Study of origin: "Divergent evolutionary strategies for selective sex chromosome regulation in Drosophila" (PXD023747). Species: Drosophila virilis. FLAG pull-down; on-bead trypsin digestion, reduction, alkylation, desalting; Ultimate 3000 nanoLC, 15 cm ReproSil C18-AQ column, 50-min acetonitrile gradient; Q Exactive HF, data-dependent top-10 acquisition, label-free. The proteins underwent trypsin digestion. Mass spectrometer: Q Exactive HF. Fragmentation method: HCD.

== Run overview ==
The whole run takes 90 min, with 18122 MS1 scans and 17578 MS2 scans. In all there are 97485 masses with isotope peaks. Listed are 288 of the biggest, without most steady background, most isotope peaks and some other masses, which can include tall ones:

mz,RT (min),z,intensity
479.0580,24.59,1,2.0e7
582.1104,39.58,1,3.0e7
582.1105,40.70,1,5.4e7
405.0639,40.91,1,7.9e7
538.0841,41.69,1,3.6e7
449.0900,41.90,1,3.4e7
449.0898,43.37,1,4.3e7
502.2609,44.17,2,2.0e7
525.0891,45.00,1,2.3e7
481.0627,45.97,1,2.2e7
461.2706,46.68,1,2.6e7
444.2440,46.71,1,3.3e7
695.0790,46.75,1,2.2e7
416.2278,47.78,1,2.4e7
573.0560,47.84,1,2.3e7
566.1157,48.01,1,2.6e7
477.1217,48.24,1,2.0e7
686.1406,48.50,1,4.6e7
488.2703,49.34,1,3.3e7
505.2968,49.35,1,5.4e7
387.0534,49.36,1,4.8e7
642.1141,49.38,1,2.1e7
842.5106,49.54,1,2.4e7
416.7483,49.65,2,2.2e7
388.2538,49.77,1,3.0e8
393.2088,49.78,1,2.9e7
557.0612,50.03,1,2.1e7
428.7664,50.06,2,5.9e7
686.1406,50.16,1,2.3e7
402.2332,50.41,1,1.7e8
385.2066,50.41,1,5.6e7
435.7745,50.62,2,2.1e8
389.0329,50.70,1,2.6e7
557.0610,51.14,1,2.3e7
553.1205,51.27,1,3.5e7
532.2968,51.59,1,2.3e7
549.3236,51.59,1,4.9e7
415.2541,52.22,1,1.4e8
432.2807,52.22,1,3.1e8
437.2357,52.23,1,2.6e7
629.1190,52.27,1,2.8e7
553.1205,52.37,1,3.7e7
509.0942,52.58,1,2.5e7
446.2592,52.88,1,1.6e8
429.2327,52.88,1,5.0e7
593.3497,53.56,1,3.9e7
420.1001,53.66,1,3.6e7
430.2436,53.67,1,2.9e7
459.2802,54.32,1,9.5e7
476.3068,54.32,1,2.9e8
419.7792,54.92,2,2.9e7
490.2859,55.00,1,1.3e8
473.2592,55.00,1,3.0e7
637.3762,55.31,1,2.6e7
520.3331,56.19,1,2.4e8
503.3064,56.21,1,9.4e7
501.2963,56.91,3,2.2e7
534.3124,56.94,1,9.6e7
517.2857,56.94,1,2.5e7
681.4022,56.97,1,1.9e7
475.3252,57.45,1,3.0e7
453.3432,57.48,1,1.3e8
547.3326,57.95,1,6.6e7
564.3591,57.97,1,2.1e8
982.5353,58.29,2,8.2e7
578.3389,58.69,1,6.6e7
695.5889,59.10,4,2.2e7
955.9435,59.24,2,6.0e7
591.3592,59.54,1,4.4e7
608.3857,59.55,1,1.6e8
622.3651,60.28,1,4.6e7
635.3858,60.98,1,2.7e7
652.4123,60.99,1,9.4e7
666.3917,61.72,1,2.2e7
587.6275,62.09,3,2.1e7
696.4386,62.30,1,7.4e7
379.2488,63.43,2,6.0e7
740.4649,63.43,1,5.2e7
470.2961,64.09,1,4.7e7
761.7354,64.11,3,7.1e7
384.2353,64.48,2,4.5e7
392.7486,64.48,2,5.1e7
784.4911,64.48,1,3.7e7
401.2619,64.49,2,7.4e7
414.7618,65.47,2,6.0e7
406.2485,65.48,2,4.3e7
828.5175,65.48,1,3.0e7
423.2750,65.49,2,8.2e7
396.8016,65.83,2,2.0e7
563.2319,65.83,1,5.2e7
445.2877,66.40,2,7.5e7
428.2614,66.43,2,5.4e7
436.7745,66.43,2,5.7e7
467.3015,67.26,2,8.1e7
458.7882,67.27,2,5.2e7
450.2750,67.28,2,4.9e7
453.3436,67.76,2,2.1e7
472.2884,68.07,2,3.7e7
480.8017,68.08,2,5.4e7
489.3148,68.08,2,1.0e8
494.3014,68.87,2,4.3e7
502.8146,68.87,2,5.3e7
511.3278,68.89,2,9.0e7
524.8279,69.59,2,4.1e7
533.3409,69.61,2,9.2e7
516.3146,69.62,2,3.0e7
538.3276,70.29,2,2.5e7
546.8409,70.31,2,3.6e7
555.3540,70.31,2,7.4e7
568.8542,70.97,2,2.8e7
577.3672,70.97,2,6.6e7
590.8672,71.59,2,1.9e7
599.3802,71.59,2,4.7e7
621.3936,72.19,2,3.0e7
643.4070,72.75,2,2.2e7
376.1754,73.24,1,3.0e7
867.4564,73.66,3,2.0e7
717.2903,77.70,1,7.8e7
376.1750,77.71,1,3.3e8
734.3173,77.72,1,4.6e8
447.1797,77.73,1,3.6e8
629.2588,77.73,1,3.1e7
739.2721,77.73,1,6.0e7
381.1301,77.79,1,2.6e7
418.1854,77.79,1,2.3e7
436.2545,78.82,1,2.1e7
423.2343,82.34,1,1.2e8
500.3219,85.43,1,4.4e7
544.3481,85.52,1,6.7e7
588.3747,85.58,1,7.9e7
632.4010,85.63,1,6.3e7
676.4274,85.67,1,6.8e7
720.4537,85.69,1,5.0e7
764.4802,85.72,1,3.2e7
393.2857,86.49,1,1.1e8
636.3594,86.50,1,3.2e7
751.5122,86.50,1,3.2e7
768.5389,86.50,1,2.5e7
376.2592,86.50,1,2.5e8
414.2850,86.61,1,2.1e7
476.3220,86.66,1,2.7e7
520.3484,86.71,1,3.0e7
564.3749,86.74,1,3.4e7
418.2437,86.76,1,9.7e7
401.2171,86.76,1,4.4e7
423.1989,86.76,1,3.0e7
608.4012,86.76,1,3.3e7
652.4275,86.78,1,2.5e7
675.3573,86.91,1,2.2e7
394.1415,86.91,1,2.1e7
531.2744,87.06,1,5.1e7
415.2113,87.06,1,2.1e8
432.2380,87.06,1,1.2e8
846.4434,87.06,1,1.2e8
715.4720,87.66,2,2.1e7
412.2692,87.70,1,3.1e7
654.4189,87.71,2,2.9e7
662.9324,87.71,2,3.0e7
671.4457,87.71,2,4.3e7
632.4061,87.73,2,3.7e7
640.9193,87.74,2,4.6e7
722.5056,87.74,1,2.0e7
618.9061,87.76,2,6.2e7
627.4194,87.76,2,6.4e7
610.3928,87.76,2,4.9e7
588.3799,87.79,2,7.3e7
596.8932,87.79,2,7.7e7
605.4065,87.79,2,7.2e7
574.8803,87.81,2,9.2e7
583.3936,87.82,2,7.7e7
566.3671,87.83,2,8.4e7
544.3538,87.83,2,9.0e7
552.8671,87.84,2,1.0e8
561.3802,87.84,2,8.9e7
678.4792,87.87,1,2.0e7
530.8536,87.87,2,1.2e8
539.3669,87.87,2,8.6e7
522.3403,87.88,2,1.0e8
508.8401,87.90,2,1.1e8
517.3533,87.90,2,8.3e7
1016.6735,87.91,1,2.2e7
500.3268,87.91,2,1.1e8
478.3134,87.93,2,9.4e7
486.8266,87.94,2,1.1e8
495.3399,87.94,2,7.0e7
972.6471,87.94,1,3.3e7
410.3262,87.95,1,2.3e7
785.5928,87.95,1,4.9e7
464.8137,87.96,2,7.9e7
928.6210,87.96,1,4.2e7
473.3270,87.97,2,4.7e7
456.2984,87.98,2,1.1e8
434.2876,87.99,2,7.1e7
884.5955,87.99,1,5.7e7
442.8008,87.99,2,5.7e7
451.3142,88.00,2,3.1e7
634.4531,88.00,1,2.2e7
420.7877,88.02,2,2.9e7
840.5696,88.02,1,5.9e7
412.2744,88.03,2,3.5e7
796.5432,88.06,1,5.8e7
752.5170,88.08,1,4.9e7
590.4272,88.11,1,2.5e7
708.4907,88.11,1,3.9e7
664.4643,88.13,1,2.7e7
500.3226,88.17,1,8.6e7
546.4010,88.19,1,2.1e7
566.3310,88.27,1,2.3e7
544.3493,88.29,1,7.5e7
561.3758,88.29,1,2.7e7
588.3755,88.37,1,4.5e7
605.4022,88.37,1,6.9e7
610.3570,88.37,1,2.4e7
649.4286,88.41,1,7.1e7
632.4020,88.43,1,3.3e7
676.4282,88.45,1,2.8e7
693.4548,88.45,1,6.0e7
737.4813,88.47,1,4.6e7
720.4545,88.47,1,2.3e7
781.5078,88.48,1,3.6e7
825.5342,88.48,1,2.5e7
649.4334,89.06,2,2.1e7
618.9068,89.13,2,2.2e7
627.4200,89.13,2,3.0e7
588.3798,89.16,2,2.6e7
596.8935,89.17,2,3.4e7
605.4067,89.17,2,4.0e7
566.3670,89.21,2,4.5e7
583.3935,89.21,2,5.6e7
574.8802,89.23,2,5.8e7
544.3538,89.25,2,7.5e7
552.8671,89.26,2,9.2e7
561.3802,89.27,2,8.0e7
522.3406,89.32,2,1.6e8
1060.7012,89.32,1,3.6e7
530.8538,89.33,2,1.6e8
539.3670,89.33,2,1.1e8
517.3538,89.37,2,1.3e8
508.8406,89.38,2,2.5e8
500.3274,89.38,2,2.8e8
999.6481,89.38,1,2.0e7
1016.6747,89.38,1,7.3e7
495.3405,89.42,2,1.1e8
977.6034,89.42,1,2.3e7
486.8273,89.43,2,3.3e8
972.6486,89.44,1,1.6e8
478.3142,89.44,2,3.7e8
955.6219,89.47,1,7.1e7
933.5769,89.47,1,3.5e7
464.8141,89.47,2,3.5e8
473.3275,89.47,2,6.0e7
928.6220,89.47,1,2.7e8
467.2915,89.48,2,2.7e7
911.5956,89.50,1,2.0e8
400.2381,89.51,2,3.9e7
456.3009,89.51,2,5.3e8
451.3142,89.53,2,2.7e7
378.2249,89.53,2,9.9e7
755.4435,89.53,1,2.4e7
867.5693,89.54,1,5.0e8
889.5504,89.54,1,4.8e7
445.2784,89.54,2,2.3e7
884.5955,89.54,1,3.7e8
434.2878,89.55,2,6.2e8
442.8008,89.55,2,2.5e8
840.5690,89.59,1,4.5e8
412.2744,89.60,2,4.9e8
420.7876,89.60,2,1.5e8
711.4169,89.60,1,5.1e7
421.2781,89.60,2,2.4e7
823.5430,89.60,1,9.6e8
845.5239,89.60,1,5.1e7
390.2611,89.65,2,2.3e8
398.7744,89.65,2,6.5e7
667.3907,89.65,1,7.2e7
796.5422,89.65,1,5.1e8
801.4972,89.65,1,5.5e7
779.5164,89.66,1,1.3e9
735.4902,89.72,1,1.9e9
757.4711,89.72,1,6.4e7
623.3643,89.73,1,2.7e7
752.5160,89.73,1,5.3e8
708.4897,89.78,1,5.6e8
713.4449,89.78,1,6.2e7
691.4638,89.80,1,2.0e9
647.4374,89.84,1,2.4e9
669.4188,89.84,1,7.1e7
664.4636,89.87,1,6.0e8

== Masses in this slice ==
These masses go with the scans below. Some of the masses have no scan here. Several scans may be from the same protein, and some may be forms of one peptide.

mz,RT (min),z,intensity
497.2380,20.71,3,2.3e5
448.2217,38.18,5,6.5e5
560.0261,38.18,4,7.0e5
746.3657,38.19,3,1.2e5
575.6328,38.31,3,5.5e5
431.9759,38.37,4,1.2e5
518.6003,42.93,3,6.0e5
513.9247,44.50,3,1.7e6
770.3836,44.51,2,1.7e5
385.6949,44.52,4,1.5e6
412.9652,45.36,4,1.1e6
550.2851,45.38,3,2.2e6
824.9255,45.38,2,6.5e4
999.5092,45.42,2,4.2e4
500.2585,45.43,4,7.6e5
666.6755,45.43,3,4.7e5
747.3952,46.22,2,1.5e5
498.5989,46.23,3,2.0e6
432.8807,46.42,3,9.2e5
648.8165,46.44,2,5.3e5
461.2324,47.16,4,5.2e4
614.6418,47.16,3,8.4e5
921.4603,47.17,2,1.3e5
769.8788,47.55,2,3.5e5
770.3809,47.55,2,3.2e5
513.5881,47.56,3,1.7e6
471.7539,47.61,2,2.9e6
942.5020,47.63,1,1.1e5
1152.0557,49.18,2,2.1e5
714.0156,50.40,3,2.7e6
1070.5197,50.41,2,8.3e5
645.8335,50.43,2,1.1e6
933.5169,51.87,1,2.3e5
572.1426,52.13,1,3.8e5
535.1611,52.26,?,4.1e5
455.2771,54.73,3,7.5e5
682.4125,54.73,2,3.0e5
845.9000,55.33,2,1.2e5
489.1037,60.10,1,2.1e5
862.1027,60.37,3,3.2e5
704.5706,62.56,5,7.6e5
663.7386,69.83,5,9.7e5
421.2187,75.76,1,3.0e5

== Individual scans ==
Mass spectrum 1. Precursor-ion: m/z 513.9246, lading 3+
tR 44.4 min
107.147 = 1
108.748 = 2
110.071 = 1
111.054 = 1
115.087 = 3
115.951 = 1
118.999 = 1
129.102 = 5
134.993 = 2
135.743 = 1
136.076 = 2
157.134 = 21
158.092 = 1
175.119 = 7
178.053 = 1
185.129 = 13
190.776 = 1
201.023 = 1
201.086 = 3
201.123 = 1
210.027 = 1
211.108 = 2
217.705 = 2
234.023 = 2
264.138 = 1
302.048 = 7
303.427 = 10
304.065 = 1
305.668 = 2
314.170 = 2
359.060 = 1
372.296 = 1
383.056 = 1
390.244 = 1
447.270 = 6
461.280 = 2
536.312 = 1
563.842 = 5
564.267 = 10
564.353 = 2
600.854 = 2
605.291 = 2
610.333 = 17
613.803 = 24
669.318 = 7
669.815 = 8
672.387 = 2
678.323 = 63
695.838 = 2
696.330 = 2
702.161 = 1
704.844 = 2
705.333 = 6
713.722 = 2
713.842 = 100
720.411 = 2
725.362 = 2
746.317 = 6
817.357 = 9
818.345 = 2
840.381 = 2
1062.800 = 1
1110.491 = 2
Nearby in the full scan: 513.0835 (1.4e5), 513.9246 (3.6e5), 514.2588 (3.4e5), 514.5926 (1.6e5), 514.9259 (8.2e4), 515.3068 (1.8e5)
Annotation: immonium Y = 136.08, a2 = 157.13, y1-NH3 = 158.09, y1 = 175.12, b2 = 185.13, internal AE = 201.09, y5(2+) = 305.67, b3 = 314.17, y3 = 390.24, y4 = 447.27, y9(2+) = 564.27, y10-NH3(2+) = 605.29, y5 = 610.33, y10(2+) = 613.80, y11-H2O(2+) = 669.32, y11-NH3(2+) = 669.82, y11(2+) = 678.32, y12-H2O(2+) = 704.84, y12-NH3(2+) = 705.33, y12(2+) = 713.84, y6 = 725.36, y7 = 840.38, y9-NH3 = 1110.49
Putative peptide: IAEVMRDDYGKSR (prob. 0.99)
Source protein: SANT domain-containing protein (Dvir\GJ16605, A0A0Q9W733)

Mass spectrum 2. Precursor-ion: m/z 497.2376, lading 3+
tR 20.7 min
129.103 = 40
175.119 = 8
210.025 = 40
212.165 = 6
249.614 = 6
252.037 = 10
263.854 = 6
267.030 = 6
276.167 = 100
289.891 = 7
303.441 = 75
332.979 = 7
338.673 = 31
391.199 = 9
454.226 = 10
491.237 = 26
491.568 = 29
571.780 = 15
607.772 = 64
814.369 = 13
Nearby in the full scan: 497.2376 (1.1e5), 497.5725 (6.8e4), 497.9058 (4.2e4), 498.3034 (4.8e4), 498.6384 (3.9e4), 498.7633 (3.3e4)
Annotation: y1 = 175.12, y2 = 276.17, y5(2+) = 338.67, y3 = 391.20, y11(3+) = 454.23, precursor-H2O(3+) = 491.24, precursor-NH3(3+) = 491.57, b10(2+) = 607.77, b7 = 814.37
Putative peptide: EQERAAEERDTR (prob. 0.80)
Source protein: SANT domain-containing protein (Dvir\GJ16605, A0A0Q9W733), if the peptide is right

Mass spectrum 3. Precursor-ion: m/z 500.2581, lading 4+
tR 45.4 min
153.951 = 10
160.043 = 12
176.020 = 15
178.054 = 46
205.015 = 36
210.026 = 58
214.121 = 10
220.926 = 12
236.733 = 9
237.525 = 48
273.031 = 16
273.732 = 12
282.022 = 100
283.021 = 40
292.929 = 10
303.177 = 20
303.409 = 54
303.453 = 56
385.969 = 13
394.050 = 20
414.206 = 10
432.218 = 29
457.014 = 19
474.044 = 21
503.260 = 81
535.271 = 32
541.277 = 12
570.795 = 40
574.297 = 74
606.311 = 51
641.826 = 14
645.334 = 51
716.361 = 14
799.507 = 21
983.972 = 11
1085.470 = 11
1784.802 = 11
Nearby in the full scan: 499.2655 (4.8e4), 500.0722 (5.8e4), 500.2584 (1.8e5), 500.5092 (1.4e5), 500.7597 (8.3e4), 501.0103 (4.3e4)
Annotation: y2 = 303.18, y3-H2O = 414.21, y3 = 432.22, y4 = 503.26, b9(2+) = 535.27, b4 = 541.28, b10(2+) = 570.80, y5 = 574.30, b11(2+) = 606.31, b12(2+) = 641.83, y6 = 645.33, y7 = 716.36
Putative peptide: RQQQKAEEAAAAAAAAEQR (prob. 0.99)
Source protein: SANT domain-containing protein (Dvir\GJ16605, A0A0Q9W733)

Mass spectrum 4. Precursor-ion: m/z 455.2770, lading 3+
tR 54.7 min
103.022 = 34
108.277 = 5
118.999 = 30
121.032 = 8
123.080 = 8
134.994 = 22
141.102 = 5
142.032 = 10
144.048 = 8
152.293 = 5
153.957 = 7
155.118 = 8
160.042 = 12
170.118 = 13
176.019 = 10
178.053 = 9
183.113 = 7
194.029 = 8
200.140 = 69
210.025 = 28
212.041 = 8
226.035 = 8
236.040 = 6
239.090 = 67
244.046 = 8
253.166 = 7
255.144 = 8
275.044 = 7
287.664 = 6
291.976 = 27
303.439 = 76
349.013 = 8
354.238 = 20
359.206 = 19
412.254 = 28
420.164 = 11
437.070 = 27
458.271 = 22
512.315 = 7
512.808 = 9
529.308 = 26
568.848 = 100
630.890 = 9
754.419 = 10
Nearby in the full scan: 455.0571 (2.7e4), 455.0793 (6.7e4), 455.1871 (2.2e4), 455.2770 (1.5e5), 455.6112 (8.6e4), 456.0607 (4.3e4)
Annotation: a2 = 200.14, y2-NH3 = 255.14, y3 = 359.21, y4 = 458.27, y5 = 529.31, y10(2+) = 568.85, y7 = 754.42
Putative peptide: NIIRLPQAVSPR (prob. 0.99)
Source protein: SANT domain-containing protein (Dvir\GJ16605, A0A0Q9W733)

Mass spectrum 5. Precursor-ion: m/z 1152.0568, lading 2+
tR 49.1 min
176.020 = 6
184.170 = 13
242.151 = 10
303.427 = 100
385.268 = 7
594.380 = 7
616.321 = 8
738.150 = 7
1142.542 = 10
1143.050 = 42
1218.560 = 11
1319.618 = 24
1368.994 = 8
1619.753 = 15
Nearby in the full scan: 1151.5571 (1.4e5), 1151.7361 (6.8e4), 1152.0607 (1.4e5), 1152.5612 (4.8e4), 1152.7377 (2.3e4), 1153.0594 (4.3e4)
Annotation: b2 = 242.15, y5 = 616.32, precursor-H2O(2+) = 1142.54, precursor-NH3(2+) = 1143.05, y10 = 1218.56, y11 = 1319.62, y13 = 1619.75
Putative peptide: QIVINDYHTSQQMQGQQQR as its M+1 isotope (prob. 0.90)
Source protein: SANT domain-containing protein (Dvir\GJ16605, A0A0Q9W733)

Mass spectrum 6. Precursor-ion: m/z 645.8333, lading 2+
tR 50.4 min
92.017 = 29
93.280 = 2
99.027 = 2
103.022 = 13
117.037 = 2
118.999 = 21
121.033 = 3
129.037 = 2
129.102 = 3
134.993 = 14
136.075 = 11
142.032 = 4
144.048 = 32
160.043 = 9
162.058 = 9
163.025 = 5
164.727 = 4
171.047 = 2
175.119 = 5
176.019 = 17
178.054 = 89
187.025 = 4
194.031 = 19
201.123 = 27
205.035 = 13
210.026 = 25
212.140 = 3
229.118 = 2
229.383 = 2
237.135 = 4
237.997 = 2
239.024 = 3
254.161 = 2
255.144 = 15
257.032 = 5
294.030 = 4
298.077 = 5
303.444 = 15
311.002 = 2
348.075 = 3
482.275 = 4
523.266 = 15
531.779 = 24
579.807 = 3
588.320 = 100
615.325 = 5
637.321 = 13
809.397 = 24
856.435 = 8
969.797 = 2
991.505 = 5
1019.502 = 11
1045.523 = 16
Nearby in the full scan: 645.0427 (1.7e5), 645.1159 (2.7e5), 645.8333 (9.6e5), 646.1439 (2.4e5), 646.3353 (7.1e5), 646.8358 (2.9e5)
Annotation: immonium Y = 136.08, y1 = 175.12, a2 = 201.12, b2 = 229.12, y2-H2O = 254.16, y2-NH3 = 255.14, b4 = 482.28, y8-NH3(2+) = 523.27, y8(2+) = 531.78, y9-NH3(2+) = 579.81, y9(2+) = 588.32, precursor-NH3(2+) = 637.32, y6 = 809.40, b7 = 856.44, a8 = 991.51, b8 = 1019.50, y8-NH3 = 1045.52
Putative peptide: DIPRPNYYPR (prob. 0.99)
Source protein: SANT domain-containing protein (Dvir\GJ16605, A0A0Q9W733)

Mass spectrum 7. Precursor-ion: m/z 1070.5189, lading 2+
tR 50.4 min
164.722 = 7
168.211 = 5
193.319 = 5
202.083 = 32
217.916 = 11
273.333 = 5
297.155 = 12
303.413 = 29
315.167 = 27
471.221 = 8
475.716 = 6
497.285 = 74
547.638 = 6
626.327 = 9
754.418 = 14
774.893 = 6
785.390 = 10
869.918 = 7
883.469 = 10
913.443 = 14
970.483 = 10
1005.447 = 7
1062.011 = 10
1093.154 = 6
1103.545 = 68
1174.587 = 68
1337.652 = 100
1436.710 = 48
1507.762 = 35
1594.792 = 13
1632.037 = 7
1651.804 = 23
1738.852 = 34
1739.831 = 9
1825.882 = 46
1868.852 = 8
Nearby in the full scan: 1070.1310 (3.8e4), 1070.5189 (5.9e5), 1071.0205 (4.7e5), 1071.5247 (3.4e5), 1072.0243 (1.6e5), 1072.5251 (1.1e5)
Annotation: b2 = 202.08, b3-H2O = 297.16, b3 = 315.17, b5-H2O = 471.22, y4 = 497.29, y5 = 626.33, y6 = 754.42, b9-H2O = 785.39, y16(2+) = 869.92, y7 = 883.47, y17(2+) = 913.44, precursor-NH3(2+) = 1062.01, y9 = 1103.55, y10 = 1174.59, y11 = 1337.65, y12 = 1436.71, y13 = 1507.76, y14 = 1594.79, y15 = 1651.80, y16 = 1738.85, y17 = 1825.88, b18 = 1868.85
Putative peptide: NSISSGSAVYAGYEKEPQPR (prob. 0.99)
Source protein: SANT domain-containing protein (Dvir\GJ16605, A0A0Q9W733)

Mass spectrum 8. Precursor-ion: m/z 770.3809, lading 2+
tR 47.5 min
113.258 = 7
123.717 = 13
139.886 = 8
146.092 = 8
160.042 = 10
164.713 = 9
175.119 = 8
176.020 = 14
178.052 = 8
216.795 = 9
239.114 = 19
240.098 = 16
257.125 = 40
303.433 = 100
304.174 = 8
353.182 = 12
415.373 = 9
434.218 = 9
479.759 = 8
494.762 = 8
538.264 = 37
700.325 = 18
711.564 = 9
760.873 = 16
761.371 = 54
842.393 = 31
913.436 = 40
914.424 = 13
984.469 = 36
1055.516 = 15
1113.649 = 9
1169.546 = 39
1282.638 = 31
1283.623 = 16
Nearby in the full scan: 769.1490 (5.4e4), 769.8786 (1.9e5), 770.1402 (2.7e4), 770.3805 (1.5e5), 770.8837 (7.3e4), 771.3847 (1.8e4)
Annotation: y1 = 175.12, b2-H2O = 239.11, b2-NH3 = 240.10, b2 = 257.13, b3-NH3 = 353.18, y3 = 434.22, b5-NH3 = 538.26, y5 = 700.33, precursor-H2O(2+) = 760.87, precursor-NH3(2+) = 761.37, y7 = 842.39, y8 = 913.44, y9 = 984.47, y10 = 1055.52, y11 = 1169.55, y12 = 1282.64
Putative peptide: QQLNAAAAAHEMQR as its M+1 isotope (prob. 0.99)
Source protein: SANT domain-containing protein (Dvir\GJ16605, A0A0Q9W733)

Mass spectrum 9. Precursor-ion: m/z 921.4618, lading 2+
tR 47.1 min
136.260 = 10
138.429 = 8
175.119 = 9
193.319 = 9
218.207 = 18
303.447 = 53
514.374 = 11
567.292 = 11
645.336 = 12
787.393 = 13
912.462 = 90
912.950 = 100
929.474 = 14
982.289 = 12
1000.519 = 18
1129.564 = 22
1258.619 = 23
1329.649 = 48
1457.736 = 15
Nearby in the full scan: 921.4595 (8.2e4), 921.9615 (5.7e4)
Annotation: y1 = 175.12, b5-NH3 = 567.29, y6 = 645.34, y8 = 787.39, precursor-H2O(2+) = 912.46, precursor-NH3(2+) = 912.95, y10 = 929.47, y11 = 1000.52, y12 = 1129.56, y13 = 1258.62, y14 = 1329.65, y15 = 1457.74
Putative peptide: QQQKAEEAAAAAAAAEQR (prob. 0.99)
Source protein: SANT domain-containing protein (Dvir\GJ16605, A0A0Q9W733)

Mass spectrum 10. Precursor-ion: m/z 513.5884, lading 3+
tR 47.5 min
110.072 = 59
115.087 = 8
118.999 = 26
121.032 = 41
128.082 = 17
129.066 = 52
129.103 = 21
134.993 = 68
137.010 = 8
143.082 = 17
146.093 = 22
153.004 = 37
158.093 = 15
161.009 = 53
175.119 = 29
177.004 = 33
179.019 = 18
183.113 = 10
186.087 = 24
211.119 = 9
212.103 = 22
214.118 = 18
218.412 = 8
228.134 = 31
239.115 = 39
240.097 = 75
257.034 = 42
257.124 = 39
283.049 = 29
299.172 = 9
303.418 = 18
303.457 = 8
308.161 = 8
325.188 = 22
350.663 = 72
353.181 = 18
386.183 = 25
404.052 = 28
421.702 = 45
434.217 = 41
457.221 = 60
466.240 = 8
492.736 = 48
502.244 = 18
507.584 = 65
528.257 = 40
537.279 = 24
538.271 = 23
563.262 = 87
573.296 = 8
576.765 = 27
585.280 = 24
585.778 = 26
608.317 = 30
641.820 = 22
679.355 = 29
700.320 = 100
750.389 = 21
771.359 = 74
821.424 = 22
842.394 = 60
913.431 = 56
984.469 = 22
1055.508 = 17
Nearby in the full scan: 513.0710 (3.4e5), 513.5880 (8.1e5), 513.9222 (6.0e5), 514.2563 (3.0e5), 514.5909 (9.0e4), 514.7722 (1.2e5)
Annotation: immonium H = 110.07, internal AA-CO = 115.09, internal AA = 143.08, y1-NH3 = 158.09, y1 = 175.12, internal NA = 186.09, internal AAA = 214.12, internal LN = 228.13, b2-H2O = 239.12, b2-NH3 = 240.10, b2 = 257.12, internal LNA = 299.17, y5(2+) = 350.66, b3-NH3 = 353.18, y6(2+) = 386.18, y7(2+) = 421.70, y3 = 434.22, y8(2+) = 457.22, b4-H2O = 466.24, y9(2+) = 492.74, precursor-H2O(3+) = 507.58, y10(2+) = 528.26, b5-H2O = 537.28, y4 = 563.26, y11-NH3(2+) = 576.77, y11(2+) = 585.28, y11(2+) isotope = 585.78, b6-H2O = 608.32, y12(2+) = 641.82, b7-H2O = 679.36, y5 = 700.32, b8-H2O = 750.39, y6 = 771.36, b9-H2O = 821.42, y7 = 842.39, y8 = 913.43, y9 = 984.47, y10 = 1055.51
Putative peptide: QQLNAAAAAHEMQR (prob. 0.99)
Source protein: SANT domain-containing protein (Dvir\GJ16605, A0A0Q9W733)

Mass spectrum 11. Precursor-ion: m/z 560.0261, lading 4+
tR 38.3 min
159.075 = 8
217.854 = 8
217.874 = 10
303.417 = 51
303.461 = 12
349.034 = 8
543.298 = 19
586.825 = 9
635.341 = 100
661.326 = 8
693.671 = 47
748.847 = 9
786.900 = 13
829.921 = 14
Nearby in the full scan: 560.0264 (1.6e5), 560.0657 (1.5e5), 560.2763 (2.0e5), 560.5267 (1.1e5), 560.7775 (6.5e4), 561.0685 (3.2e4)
Annotation: b2 = 159.08, y9(2+) = 543.30, y10(2+) = 586.83, y11(2+) = 635.34, y18(3+) = 661.33, y19(3+) = 693.67, y15(2+) = 829.92
Putative peptide: ASPADHSNSTPSPHRTPPPQR (prob. 0.90)
Source protein: SANT domain-containing protein (Dvir\GJ16605, A0A0Q9W733)

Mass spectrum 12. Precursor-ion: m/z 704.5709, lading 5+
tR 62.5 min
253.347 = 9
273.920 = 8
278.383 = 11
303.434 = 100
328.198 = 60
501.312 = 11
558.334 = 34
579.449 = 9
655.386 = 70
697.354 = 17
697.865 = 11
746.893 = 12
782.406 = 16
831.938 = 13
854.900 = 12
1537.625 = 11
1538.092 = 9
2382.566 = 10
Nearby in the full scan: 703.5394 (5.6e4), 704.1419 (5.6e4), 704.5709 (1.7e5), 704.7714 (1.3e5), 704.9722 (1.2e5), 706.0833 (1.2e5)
Annotation: y7(2+) = 328.20, y5 = 501.31, y6 = 558.33, y7 = 655.39, b12(2+) = 697.35, b13(2+) = 746.89, b14(2+) = 782.41, b15(2+) = 831.94
Putative peptide: KYAHELIMQHAAVAVGADPTHYFLQAPGAVVGR as its M+1 isotope (prob. 0.60)
Source protein: SANT domain-containing protein (Dvir\GJ16605, A0A0Q9W733), if the peptide is right

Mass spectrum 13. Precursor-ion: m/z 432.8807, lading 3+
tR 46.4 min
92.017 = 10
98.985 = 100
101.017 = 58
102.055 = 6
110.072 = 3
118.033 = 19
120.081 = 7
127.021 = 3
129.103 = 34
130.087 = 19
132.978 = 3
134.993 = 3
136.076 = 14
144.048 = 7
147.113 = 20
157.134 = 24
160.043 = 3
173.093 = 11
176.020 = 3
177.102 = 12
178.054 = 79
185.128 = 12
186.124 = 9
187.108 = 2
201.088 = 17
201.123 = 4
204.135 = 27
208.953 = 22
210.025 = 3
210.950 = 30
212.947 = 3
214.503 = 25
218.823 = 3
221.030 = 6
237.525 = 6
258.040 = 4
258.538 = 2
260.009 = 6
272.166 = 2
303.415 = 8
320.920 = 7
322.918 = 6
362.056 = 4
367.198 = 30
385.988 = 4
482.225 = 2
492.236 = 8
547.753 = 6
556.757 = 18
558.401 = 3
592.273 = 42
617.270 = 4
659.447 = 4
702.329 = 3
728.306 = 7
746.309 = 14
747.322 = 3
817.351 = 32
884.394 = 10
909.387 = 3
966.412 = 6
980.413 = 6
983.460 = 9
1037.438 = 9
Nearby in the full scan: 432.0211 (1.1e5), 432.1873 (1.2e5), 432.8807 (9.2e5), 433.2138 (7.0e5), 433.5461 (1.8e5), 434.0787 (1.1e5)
Compared with scan 1, this peptide measures about 243.13 Da lighter. The peaks in common include scan 1's b2. Moved by the same mass, divided by the ion's charge: scan 1's y3 to 147.11 (y1 here), y4 to 204.14 (y2 here), y5 to 367.20 (y3 here), y6 to 482.23 (y4 here), y10(2+) to 492.24 (y8(2+) here).
Annotation: immonium E = 102.06, y1-H2O = 129.10, y1-NH3 = 130.09, immonium Y = 136.08, y1 = 147.11, a2 = 157.13, b2 = 185.13, y2-H2O = 186.12, y2-NH3 = 187.11, y2 = 204.14, y3 = 367.20, y4 = 482.23, y8(2+) = 492.24, y9-H2O(2+) = 547.75, y9(2+) = 556.76, y10(2+) = 592.27, y7 = 884.39, y8 = 983.46
Putative peptide: IAEVMRDDYGK (prob. 0.99)
Source protein: SANT domain-containing protein (Dvir\GJ16605, A0A0Q9W733)

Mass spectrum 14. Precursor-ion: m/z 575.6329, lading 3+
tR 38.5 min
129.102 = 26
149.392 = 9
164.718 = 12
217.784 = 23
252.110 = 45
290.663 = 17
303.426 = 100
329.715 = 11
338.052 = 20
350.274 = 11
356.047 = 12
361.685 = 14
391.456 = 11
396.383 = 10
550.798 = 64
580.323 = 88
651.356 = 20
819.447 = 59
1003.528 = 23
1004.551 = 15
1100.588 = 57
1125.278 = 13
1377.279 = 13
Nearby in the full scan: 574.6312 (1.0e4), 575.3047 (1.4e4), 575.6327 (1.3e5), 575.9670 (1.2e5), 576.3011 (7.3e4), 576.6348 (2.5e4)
Annotation: b2 = 252.11, y5(2+) = 290.66, b7(2+) = 361.69, y11(2+) = 550.80, y5 = 580.32, y6 = 651.36, y8 = 819.45, y10 = 1003.53, y11 = 1100.59
Putative peptide: HNTGSKPPSPAAPPPNR (prob. 0.90)
Source protein: SANT domain-containing protein (Dvir\GJ16605, A0A0Q9W733)

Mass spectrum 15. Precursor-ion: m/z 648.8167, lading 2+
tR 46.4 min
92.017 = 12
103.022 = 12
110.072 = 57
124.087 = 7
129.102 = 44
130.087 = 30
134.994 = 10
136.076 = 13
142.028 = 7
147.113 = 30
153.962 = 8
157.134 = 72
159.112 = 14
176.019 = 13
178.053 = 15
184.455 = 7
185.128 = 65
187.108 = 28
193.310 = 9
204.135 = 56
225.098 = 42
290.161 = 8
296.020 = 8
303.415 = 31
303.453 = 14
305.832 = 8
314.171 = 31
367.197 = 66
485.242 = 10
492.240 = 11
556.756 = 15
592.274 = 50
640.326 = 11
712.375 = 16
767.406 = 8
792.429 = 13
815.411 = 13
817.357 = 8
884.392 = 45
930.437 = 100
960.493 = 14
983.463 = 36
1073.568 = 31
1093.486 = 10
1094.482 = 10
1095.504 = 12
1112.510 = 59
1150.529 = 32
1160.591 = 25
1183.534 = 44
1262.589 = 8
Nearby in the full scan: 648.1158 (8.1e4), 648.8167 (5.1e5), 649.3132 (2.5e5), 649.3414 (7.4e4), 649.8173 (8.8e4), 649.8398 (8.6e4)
Same neutral mass as scan 13, in a different charge state and at about the same time. Shared peaks include that scan's y1, y2, y3, y7, y8, y8(2+), y9(2+) and y10(2+).
Annotation: y1-H2O = 129.10, y1-NH3 = 130.09, immonium Y = 136.08, y1 = 147.11, a2 = 157.13, b2 = 185.13, y2-NH3 = 187.11, y2 = 204.14, b3 = 314.17, y3 = 367.20, y8(2+) = 492.24, y9(2+) = 556.76, y10(2+) = 592.27, b7 = 815.41, y7 = 884.39, b8 = 930.44, y8 = 983.46, b9 = 1093.49, y9-H2O = 1094.48, y9 = 1112.51, b10 = 1150.53, y10 = 1183.53
Putative peptide: IAEVMRDDYGK (prob. 0.99)
Source protein: SANT domain-containing protein (Dvir\GJ16605, A0A0Q9W733)

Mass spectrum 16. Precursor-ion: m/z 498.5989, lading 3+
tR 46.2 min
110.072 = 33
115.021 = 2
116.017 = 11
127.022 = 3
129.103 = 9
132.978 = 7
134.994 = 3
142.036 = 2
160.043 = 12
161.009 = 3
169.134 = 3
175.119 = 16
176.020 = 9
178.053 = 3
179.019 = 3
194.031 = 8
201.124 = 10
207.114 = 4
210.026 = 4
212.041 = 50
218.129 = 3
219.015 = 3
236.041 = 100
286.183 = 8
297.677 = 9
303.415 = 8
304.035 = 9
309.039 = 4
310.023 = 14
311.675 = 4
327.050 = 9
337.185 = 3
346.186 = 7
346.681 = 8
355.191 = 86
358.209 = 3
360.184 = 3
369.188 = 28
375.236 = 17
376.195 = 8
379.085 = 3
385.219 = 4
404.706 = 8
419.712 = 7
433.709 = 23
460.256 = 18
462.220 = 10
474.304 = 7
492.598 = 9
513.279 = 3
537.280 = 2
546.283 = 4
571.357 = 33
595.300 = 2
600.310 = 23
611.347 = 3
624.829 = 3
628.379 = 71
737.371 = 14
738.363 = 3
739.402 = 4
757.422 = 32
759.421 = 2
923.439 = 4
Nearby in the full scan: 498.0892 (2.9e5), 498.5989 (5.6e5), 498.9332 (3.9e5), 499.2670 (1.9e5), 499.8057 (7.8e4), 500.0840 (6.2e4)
Annotation: immonium H = 110.07, y1 = 175.12, a2 = 201.12, y5(2+) = 286.18, y3-NH3 = 358.21, b6-H2O(2+) = 360.18, b6(2+) = 369.19, y3 = 375.24, b3 = 385.22, b7(2+) = 433.71, y12(3+) = 460.26, b8(2+) = 462.22, y4 = 474.30, precursor-H2O(3+) = 492.60, b4 = 513.28, y10-H2O(2+) = 546.28, y5 = 571.36, b5 = 600.31, y6-NH3 = 611.35, y11-NH3(2+) = 624.83, y6 = 628.38, b6 = 737.37, y7 = 757.42, b8 = 923.44
Putative peptide: DLRQSHEGPVSLR (prob. 0.99)
Source protein: SANT domain-containing protein (Dvir\GJ16605, A0A0Q9W733)

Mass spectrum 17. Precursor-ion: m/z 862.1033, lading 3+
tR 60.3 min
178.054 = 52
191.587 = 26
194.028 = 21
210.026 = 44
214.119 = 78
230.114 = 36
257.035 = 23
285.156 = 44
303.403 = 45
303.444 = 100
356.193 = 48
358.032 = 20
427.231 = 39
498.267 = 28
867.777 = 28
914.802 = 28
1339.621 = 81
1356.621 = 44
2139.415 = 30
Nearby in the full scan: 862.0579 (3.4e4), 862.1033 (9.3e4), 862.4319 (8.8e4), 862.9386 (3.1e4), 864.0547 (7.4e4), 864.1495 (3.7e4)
Annotation: b3 = 214.12, b4 = 285.16, b5 = 356.19, b6 = 427.23, b7 = 498.27
Putative peptide: AAAAAAAAAAAGHDNERLLPPAC(cam)QAPK (prob. 0.60)
Source protein: SANT domain-containing protein (Dvir\GJ16605, A0A0Q9W733), if the peptide is right

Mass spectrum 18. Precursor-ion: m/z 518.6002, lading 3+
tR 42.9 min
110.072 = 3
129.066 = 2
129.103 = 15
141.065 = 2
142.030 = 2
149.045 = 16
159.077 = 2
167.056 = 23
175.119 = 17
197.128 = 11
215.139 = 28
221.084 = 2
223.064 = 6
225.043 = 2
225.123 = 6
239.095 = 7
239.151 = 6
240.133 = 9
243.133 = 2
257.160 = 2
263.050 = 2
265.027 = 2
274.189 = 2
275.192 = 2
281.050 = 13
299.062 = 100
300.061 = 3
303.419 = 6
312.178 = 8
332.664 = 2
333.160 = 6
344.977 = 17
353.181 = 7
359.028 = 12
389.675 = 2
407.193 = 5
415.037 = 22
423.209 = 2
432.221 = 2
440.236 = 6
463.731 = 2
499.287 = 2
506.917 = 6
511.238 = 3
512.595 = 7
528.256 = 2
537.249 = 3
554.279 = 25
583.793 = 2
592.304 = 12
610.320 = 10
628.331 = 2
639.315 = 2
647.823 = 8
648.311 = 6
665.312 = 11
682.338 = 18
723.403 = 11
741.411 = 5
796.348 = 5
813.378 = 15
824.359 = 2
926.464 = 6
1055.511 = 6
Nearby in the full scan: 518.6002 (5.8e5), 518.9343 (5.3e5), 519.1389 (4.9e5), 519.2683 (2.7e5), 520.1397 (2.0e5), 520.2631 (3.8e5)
Annotation: immonium H = 110.07, y1 = 175.12, a2 = 215.14, b2-H2O = 225.12, b2 = 243.13, internal QK = 257.16, y2 = 312.18, y5-NH3(2+) = 333.16, b3-H2O = 353.18, y6(2+) = 407.19, y3-NH3 = 423.21, y3 = 440.24, y7(2+) = 463.73, b4 = 499.29, precursor-H2O(3+) = 512.60, y8(2+) = 528.26, y4-NH3 = 537.25, y4 = 554.28, y9-NH3(2+) = 583.79, y9(2+) = 592.30, b5-H2O = 610.32, b5 = 628.33, y10-NH3(2+) = 647.82, y5-NH3 = 665.31, y5 = 682.34, b6-H2O = 723.40, b6 = 741.41, y6-NH3 = 796.35, y6 = 813.38, y7 = 926.46, y8 = 1055.51
Putative peptide: ELQKEIMQNQHR (prob. 0.99)
Source protein: SANT domain-containing protein (Dvir\GJ16605, A0A0Q9W733)

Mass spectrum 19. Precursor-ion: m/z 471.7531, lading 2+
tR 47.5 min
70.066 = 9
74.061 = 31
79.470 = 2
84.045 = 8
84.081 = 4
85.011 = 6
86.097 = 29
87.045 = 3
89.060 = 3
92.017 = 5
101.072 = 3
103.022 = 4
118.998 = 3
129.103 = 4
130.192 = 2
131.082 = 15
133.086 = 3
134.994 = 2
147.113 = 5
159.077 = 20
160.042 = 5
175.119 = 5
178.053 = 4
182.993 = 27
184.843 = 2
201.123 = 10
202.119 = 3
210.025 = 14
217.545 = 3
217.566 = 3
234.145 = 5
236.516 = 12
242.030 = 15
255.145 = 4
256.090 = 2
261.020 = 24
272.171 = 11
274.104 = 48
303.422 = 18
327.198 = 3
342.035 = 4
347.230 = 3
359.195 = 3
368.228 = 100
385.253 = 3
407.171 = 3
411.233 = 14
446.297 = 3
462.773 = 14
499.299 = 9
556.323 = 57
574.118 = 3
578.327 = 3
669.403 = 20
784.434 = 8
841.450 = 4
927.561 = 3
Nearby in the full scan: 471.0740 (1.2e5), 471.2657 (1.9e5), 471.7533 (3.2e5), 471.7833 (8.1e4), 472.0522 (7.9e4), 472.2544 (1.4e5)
Annotation: immonium P = 70.07, a1 = 74.06, immonium L/I = 86.10, a2 = 131.08, b2 = 159.08, y1 = 175.12, y2-NH3 = 255.15, b3-H2O = 256.09, y2 = 272.17, b3 = 274.10, y3-NH3 = 368.23, y3 = 385.25, y4 = 499.30, y5 = 556.32, y6 = 669.40, y7 = 784.43, y8 = 841.45
Putative peptide: TGDIGNLPR (prob. 0.99)
Source protein: SANT domain-containing protein (Dvir\GJ16605, A0A0Q9W733)

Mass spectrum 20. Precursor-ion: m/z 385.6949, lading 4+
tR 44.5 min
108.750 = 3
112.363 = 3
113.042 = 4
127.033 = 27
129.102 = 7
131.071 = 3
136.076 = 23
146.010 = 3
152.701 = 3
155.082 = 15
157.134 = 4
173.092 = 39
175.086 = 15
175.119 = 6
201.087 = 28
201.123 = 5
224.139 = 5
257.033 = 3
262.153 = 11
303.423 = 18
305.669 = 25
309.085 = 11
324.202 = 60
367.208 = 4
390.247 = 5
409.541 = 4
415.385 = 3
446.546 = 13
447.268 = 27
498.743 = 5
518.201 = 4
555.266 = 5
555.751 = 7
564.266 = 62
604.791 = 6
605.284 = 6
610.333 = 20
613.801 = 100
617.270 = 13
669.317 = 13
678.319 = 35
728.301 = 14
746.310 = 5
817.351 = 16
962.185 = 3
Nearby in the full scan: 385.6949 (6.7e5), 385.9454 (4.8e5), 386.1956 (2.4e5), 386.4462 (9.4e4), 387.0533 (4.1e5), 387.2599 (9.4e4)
Same neutral mass as scan 1, at another charge and at about the same time. Shared peaks include scan 1's y1, y3, y4, y5, y5(2+), y9(2+), y10(2+) and y11(2+).
Annotation: immonium Y = 136.08, a2 = 157.13, internal AE-CO = 173.09, y1 = 175.12, internal AE = 201.09, y4(2+) = 224.14, y2 = 262.15, y5(2+) = 305.67, y3 = 390.25, y10(3+) = 409.54, y4 = 447.27, y8(2+) = 498.74, internal MRDD = 518.20, y9-H2O(2+) = 555.27, y9-NH3(2+) = 555.75, y9(2+) = 564.27, y10-H2O(2+) = 604.79, y10-NH3(2+) = 605.28, y5 = 610.33, y10(2+) = 613.80, y11-H2O(2+) = 669.32, y11(2+) = 678.32
Putative peptide: IAEVMRDDYGKSR (prob. 0.99)
Source protein: SANT domain-containing protein (Dvir\GJ16605, A0A0Q9W733)

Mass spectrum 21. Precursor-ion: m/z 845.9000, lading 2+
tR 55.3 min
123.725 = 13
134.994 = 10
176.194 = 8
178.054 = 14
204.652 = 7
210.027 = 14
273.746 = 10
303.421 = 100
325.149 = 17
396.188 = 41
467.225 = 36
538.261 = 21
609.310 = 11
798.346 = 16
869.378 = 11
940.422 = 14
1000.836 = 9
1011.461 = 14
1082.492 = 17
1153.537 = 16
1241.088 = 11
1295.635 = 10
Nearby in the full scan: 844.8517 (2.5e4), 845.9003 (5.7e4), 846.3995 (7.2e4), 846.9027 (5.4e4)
Annotation: b4 = 325.15, b5 = 396.19, b6 = 467.23, b7 = 538.26, b8 = 609.31, y7 = 798.35, y8 = 869.38, y9 = 940.42, y10 = 1011.46, y11 = 1082.49, y12 = 1153.54
Putative peptide: (pyro)-QAAAAAAAAAAAAGHDNER (prob. 0.99)
Source protein: SANT domain-containing protein (Dvir\GJ16605, A0A0Q9W733)

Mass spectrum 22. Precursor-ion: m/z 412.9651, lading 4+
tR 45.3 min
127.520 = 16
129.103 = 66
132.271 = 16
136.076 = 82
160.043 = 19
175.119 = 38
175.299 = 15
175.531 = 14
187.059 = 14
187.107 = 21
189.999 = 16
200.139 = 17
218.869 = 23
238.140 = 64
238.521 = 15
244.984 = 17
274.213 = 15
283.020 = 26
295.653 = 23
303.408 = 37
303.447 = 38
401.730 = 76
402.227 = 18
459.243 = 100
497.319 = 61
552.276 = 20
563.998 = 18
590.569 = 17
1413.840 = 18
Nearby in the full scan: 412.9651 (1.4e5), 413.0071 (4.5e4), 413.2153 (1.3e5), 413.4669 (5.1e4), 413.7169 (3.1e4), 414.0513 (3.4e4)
Annotation: immonium Y = 136.08, y1 = 175.12, y4(2+) = 238.14, y5(2+) = 295.65, y7(2+) = 401.73, y8(2+) = 459.24, b5-NH3 = 552.28
Putative peptide: KTPNQYDVIDSGRR (prob. 0.90)
Source protein: SANT domain-containing protein (Dvir\GJ16605, A0A0Q9W733)

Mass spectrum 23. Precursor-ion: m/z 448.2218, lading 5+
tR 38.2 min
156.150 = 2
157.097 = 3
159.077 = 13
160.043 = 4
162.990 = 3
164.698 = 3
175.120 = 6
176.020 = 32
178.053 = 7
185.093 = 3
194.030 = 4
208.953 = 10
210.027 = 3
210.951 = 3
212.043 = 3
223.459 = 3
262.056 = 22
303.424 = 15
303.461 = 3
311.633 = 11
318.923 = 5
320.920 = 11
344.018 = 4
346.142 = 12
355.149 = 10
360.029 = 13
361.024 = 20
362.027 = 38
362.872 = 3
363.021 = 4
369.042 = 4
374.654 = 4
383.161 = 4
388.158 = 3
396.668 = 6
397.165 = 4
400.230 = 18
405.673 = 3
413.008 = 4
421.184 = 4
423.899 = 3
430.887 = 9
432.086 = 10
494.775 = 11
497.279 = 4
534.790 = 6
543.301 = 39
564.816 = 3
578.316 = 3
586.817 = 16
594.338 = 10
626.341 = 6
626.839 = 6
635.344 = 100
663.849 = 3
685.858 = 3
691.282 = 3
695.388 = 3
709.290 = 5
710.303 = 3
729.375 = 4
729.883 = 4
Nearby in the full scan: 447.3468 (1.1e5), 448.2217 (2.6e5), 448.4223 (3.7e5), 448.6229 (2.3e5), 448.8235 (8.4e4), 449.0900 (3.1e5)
The same neutral mass as scan 11, in a different charge state and at about the same time. The peaks in common include that scan's b2, y9(2+), y10(2+) and y11(2+).
Annotation: internal SP-CO = 157.10, b2 = 159.08, y1 = 175.12, internal SP = 185.09, y3 = 400.23, internal PADH = 421.18, y11(3+) = 423.90, y8(2+) = 494.78, y4 = 497.28, y9-NH3(2+) = 534.79, y9(2+) = 543.30, y10(2+) = 586.82, y5 = 594.34, y11-H2O(2+) = 626.34, y11-NH3(2+) = 626.84, y11(2+) = 635.34, y12(2+) = 685.86, y6 = 695.39, y13(2+) = 729.38, y13(2+) isotope = 729.88
Putative peptide: ASPADHSNSTPSPHRTPPPQR (prob. 0.99)
Source protein: SANT domain-containing protein (Dvir\GJ16605, A0A0Q9W733)

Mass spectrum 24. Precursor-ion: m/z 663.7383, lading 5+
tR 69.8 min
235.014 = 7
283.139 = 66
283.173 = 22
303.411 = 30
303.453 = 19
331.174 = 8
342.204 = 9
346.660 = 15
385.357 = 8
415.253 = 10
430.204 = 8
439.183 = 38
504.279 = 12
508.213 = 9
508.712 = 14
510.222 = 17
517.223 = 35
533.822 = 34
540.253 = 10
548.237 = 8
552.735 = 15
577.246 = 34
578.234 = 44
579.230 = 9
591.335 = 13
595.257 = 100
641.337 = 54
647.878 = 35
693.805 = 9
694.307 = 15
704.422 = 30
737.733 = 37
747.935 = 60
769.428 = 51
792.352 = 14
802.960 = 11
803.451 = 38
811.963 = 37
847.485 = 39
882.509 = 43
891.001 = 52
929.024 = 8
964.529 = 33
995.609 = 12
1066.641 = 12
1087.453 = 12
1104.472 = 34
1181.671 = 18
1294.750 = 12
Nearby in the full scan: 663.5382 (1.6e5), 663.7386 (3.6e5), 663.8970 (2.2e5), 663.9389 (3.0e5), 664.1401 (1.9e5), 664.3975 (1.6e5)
Annotation: internal PGQ = 283.14, internal LID = 342.20, b7(2+) = 346.66, internal PPED = 439.18, y4 = 504.28, b10-H2O(2+) = 508.21, b10-NH3(2+) = 508.71, internal PPEDA = 510.22, b10(2+) = 517.22, y9(2+) = 533.82, b11(2+) = 552.74, b6-H2O = 577.25, b6-NH3 = 578.23, y10(2+) = 591.34, b6 = 595.26, y5 = 641.34, y11(2+) = 647.88, b14(2+) = 693.81, b14(2+) isotope = 694.31, y12(2+) = 704.42, y13(2+) = 747.94, y6 = 769.43, y14-H2O(2+) = 802.96, y14-NH3(2+) = 803.45, y14(2+) = 811.96, y15(2+) = 847.49, y7 = 882.51, y16(2+) = 891.00, y17(2+) = 964.53, y8 = 995.61, y9 = 1066.64, b11-NH3 = 1087.45, b11 = 1104.47, y10 = 1181.67, y11 = 1294.75
Putative peptide: QAHGSNPPEDAPGQFSAQSLIDAIIKHEISR as its M+1 isotope (prob. 0.99)
Source protein: SANT domain-containing protein (Dvir\GJ16605, A0A0Q9W733)

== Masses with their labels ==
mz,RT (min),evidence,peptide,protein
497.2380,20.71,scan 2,EQERAAEERDTR (uncertain),"SANT domain-containing protein (A0A0Q9W733), if the peptide is right"
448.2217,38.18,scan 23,ASPADHSNSTPSPHRTPPPQR,SANT domain-containing protein (A0A0Q9W733)
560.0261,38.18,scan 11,ASPADHSNSTPSPHRTPPPQR,SANT domain-containing protein (A0A0Q9W733)
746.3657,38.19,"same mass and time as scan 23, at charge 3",ASPADHSNSTPSPHRTPPPQR,SANT domain-containing protein (A0A0Q9W733)
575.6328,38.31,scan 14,HNTGSKPPSPAAPPPNR,SANT domain-containing protein (A0A0Q9W733)
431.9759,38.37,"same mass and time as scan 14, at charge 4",HNTGSKPPSPAAPPPNR,SANT domain-containing protein (A0A0Q9W733)
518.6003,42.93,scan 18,ELQKEIMQNQHR,SANT domain-containing protein (A0A0Q9W733)
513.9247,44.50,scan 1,IAEVMRDDYGKSR,SANT domain-containing protein (A0A0Q9W733)
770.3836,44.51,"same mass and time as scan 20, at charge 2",IAEVMRDDYGKSR,SANT domain-containing protein (A0A0Q9W733)
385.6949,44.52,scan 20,IAEVMRDDYGKSR,SANT domain-containing protein (A0A0Q9W733)
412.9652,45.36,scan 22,KTPNQYDVIDSGRR,SANT domain-containing protein (A0A0Q9W733)
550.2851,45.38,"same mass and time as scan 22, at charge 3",KTPNQYDVIDSGRR,SANT domain-containing protein (A0A0Q9W733)
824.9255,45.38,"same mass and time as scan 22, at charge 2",KTPNQYDVIDSGRR,SANT domain-containing protein (A0A0Q9W733)
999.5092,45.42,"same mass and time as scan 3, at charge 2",RQQQKAEEAAAAAAAAEQR,SANT domain-containing protein (A0A0Q9W733)
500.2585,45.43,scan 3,RQQQKAEEAAAAAAAAEQR,SANT domain-containing protein (A0A0Q9W733)
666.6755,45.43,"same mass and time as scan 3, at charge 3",RQQQKAEEAAAAAAAAEQR,SANT domain-containing protein (A0A0Q9W733)
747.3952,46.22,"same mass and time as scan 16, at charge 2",DLRQSHEGPVSLR,SANT domain-containing protein (A0A0Q9W733)
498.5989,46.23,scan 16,DLRQSHEGPVSLR,SANT domain-containing protein (A0A0Q9W733)
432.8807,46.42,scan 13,IAEVMRDDYGK,SANT domain-containing protein (A0A0Q9W733)
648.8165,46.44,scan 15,IAEVMRDDYGK,SANT domain-containing protein (A0A0Q9W733)
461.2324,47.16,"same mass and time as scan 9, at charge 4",QQQKAEEAAAAAAAAEQR,SANT domain-containing protein (A0A0Q9W733)
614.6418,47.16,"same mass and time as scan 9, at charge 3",QQQKAEEAAAAAAAAEQR,SANT domain-containing protein (A0A0Q9W733)
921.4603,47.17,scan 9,QQQKAEEAAAAAAAAEQR,SANT domain-containing protein (A0A0Q9W733)
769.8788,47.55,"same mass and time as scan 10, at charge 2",QQLNAAAAAHEMQR,SANT domain-containing protein (A0A0Q9W733)
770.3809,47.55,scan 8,QQLNAAAAAHEMQR as its M+1 isotope,SANT domain-containing protein (A0A0Q9W733)
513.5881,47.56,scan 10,QQLNAAAAAHEMQR,SANT domain-containing protein (A0A0Q9W733)
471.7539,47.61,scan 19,TGDIGNLPR,SANT domain-containing protein (A0A0Q9W733)
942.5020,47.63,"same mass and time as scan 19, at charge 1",TGDIGNLPR,SANT domain-containing protein (A0A0Q9W733)
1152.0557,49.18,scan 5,QIVINDYHTSQQMQGQQQR as its M+1 isotope,SANT domain-containing protein (A0A0Q9W733)
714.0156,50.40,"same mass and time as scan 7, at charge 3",NSISSGSAVYAGYEKEPQPR,SANT domain-containing protein (A0A0Q9W733)
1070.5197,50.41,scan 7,NSISSGSAVYAGYEKEPQPR,SANT domain-containing protein (A0A0Q9W733)
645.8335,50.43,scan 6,DIPRPNYYPR,SANT domain-containing protein (A0A0Q9W733)
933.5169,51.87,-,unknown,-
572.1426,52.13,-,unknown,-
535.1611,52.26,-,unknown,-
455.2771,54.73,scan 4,NIIRLPQAVSPR,SANT domain-containing protein (A0A0Q9W733)
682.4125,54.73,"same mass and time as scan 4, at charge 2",NIIRLPQAVSPR,SANT domain-containing protein (A0A0Q9W733)
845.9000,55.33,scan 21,(pyro)-QAAAAAAAAAAAAGHDNER,SANT domain-containing protein (A0A0Q9W733)
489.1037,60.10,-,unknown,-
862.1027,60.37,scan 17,AAAAAAAAAAAGHDNERLLPPAC(cam)QAPK (uncertain),"SANT domain-containing protein (A0A0Q9W733), if the peptide is right"
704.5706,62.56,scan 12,KYAHELIMQHAAVAVGADPTHYFLQAPGAVVGR as its M+1 isotope (uncertain),"SANT domain-containing protein (A0A0Q9W733), if the peptide is right"
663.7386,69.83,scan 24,QAHGSNPPEDAPGQFSAQSLIDAIIKHEISR as its M+1 isotope,SANT domain-containing protein (A0A0Q9W733)
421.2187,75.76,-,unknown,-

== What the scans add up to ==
- Scans 1, 3, 4, 5, 6, 7, 8, 9, 10, 11, 13, 14, 15, 16, 18, 19, 20, 21, 22, 23 and 24: 17 peptides of SANT domain-containing protein (Dvir\GJ16605, A0A0Q9W733). These scans cover residues 1580-1598, 2010-2028, 2054-2073, 2082-2102, 2109-2125, 2234-2247, 2268-2279, 2361-2423, 2566-2584, 2608-2619, 2673-2685 and 2727-2740 of its 2899 residues. Scans 2, 12 and 17 may belong here too.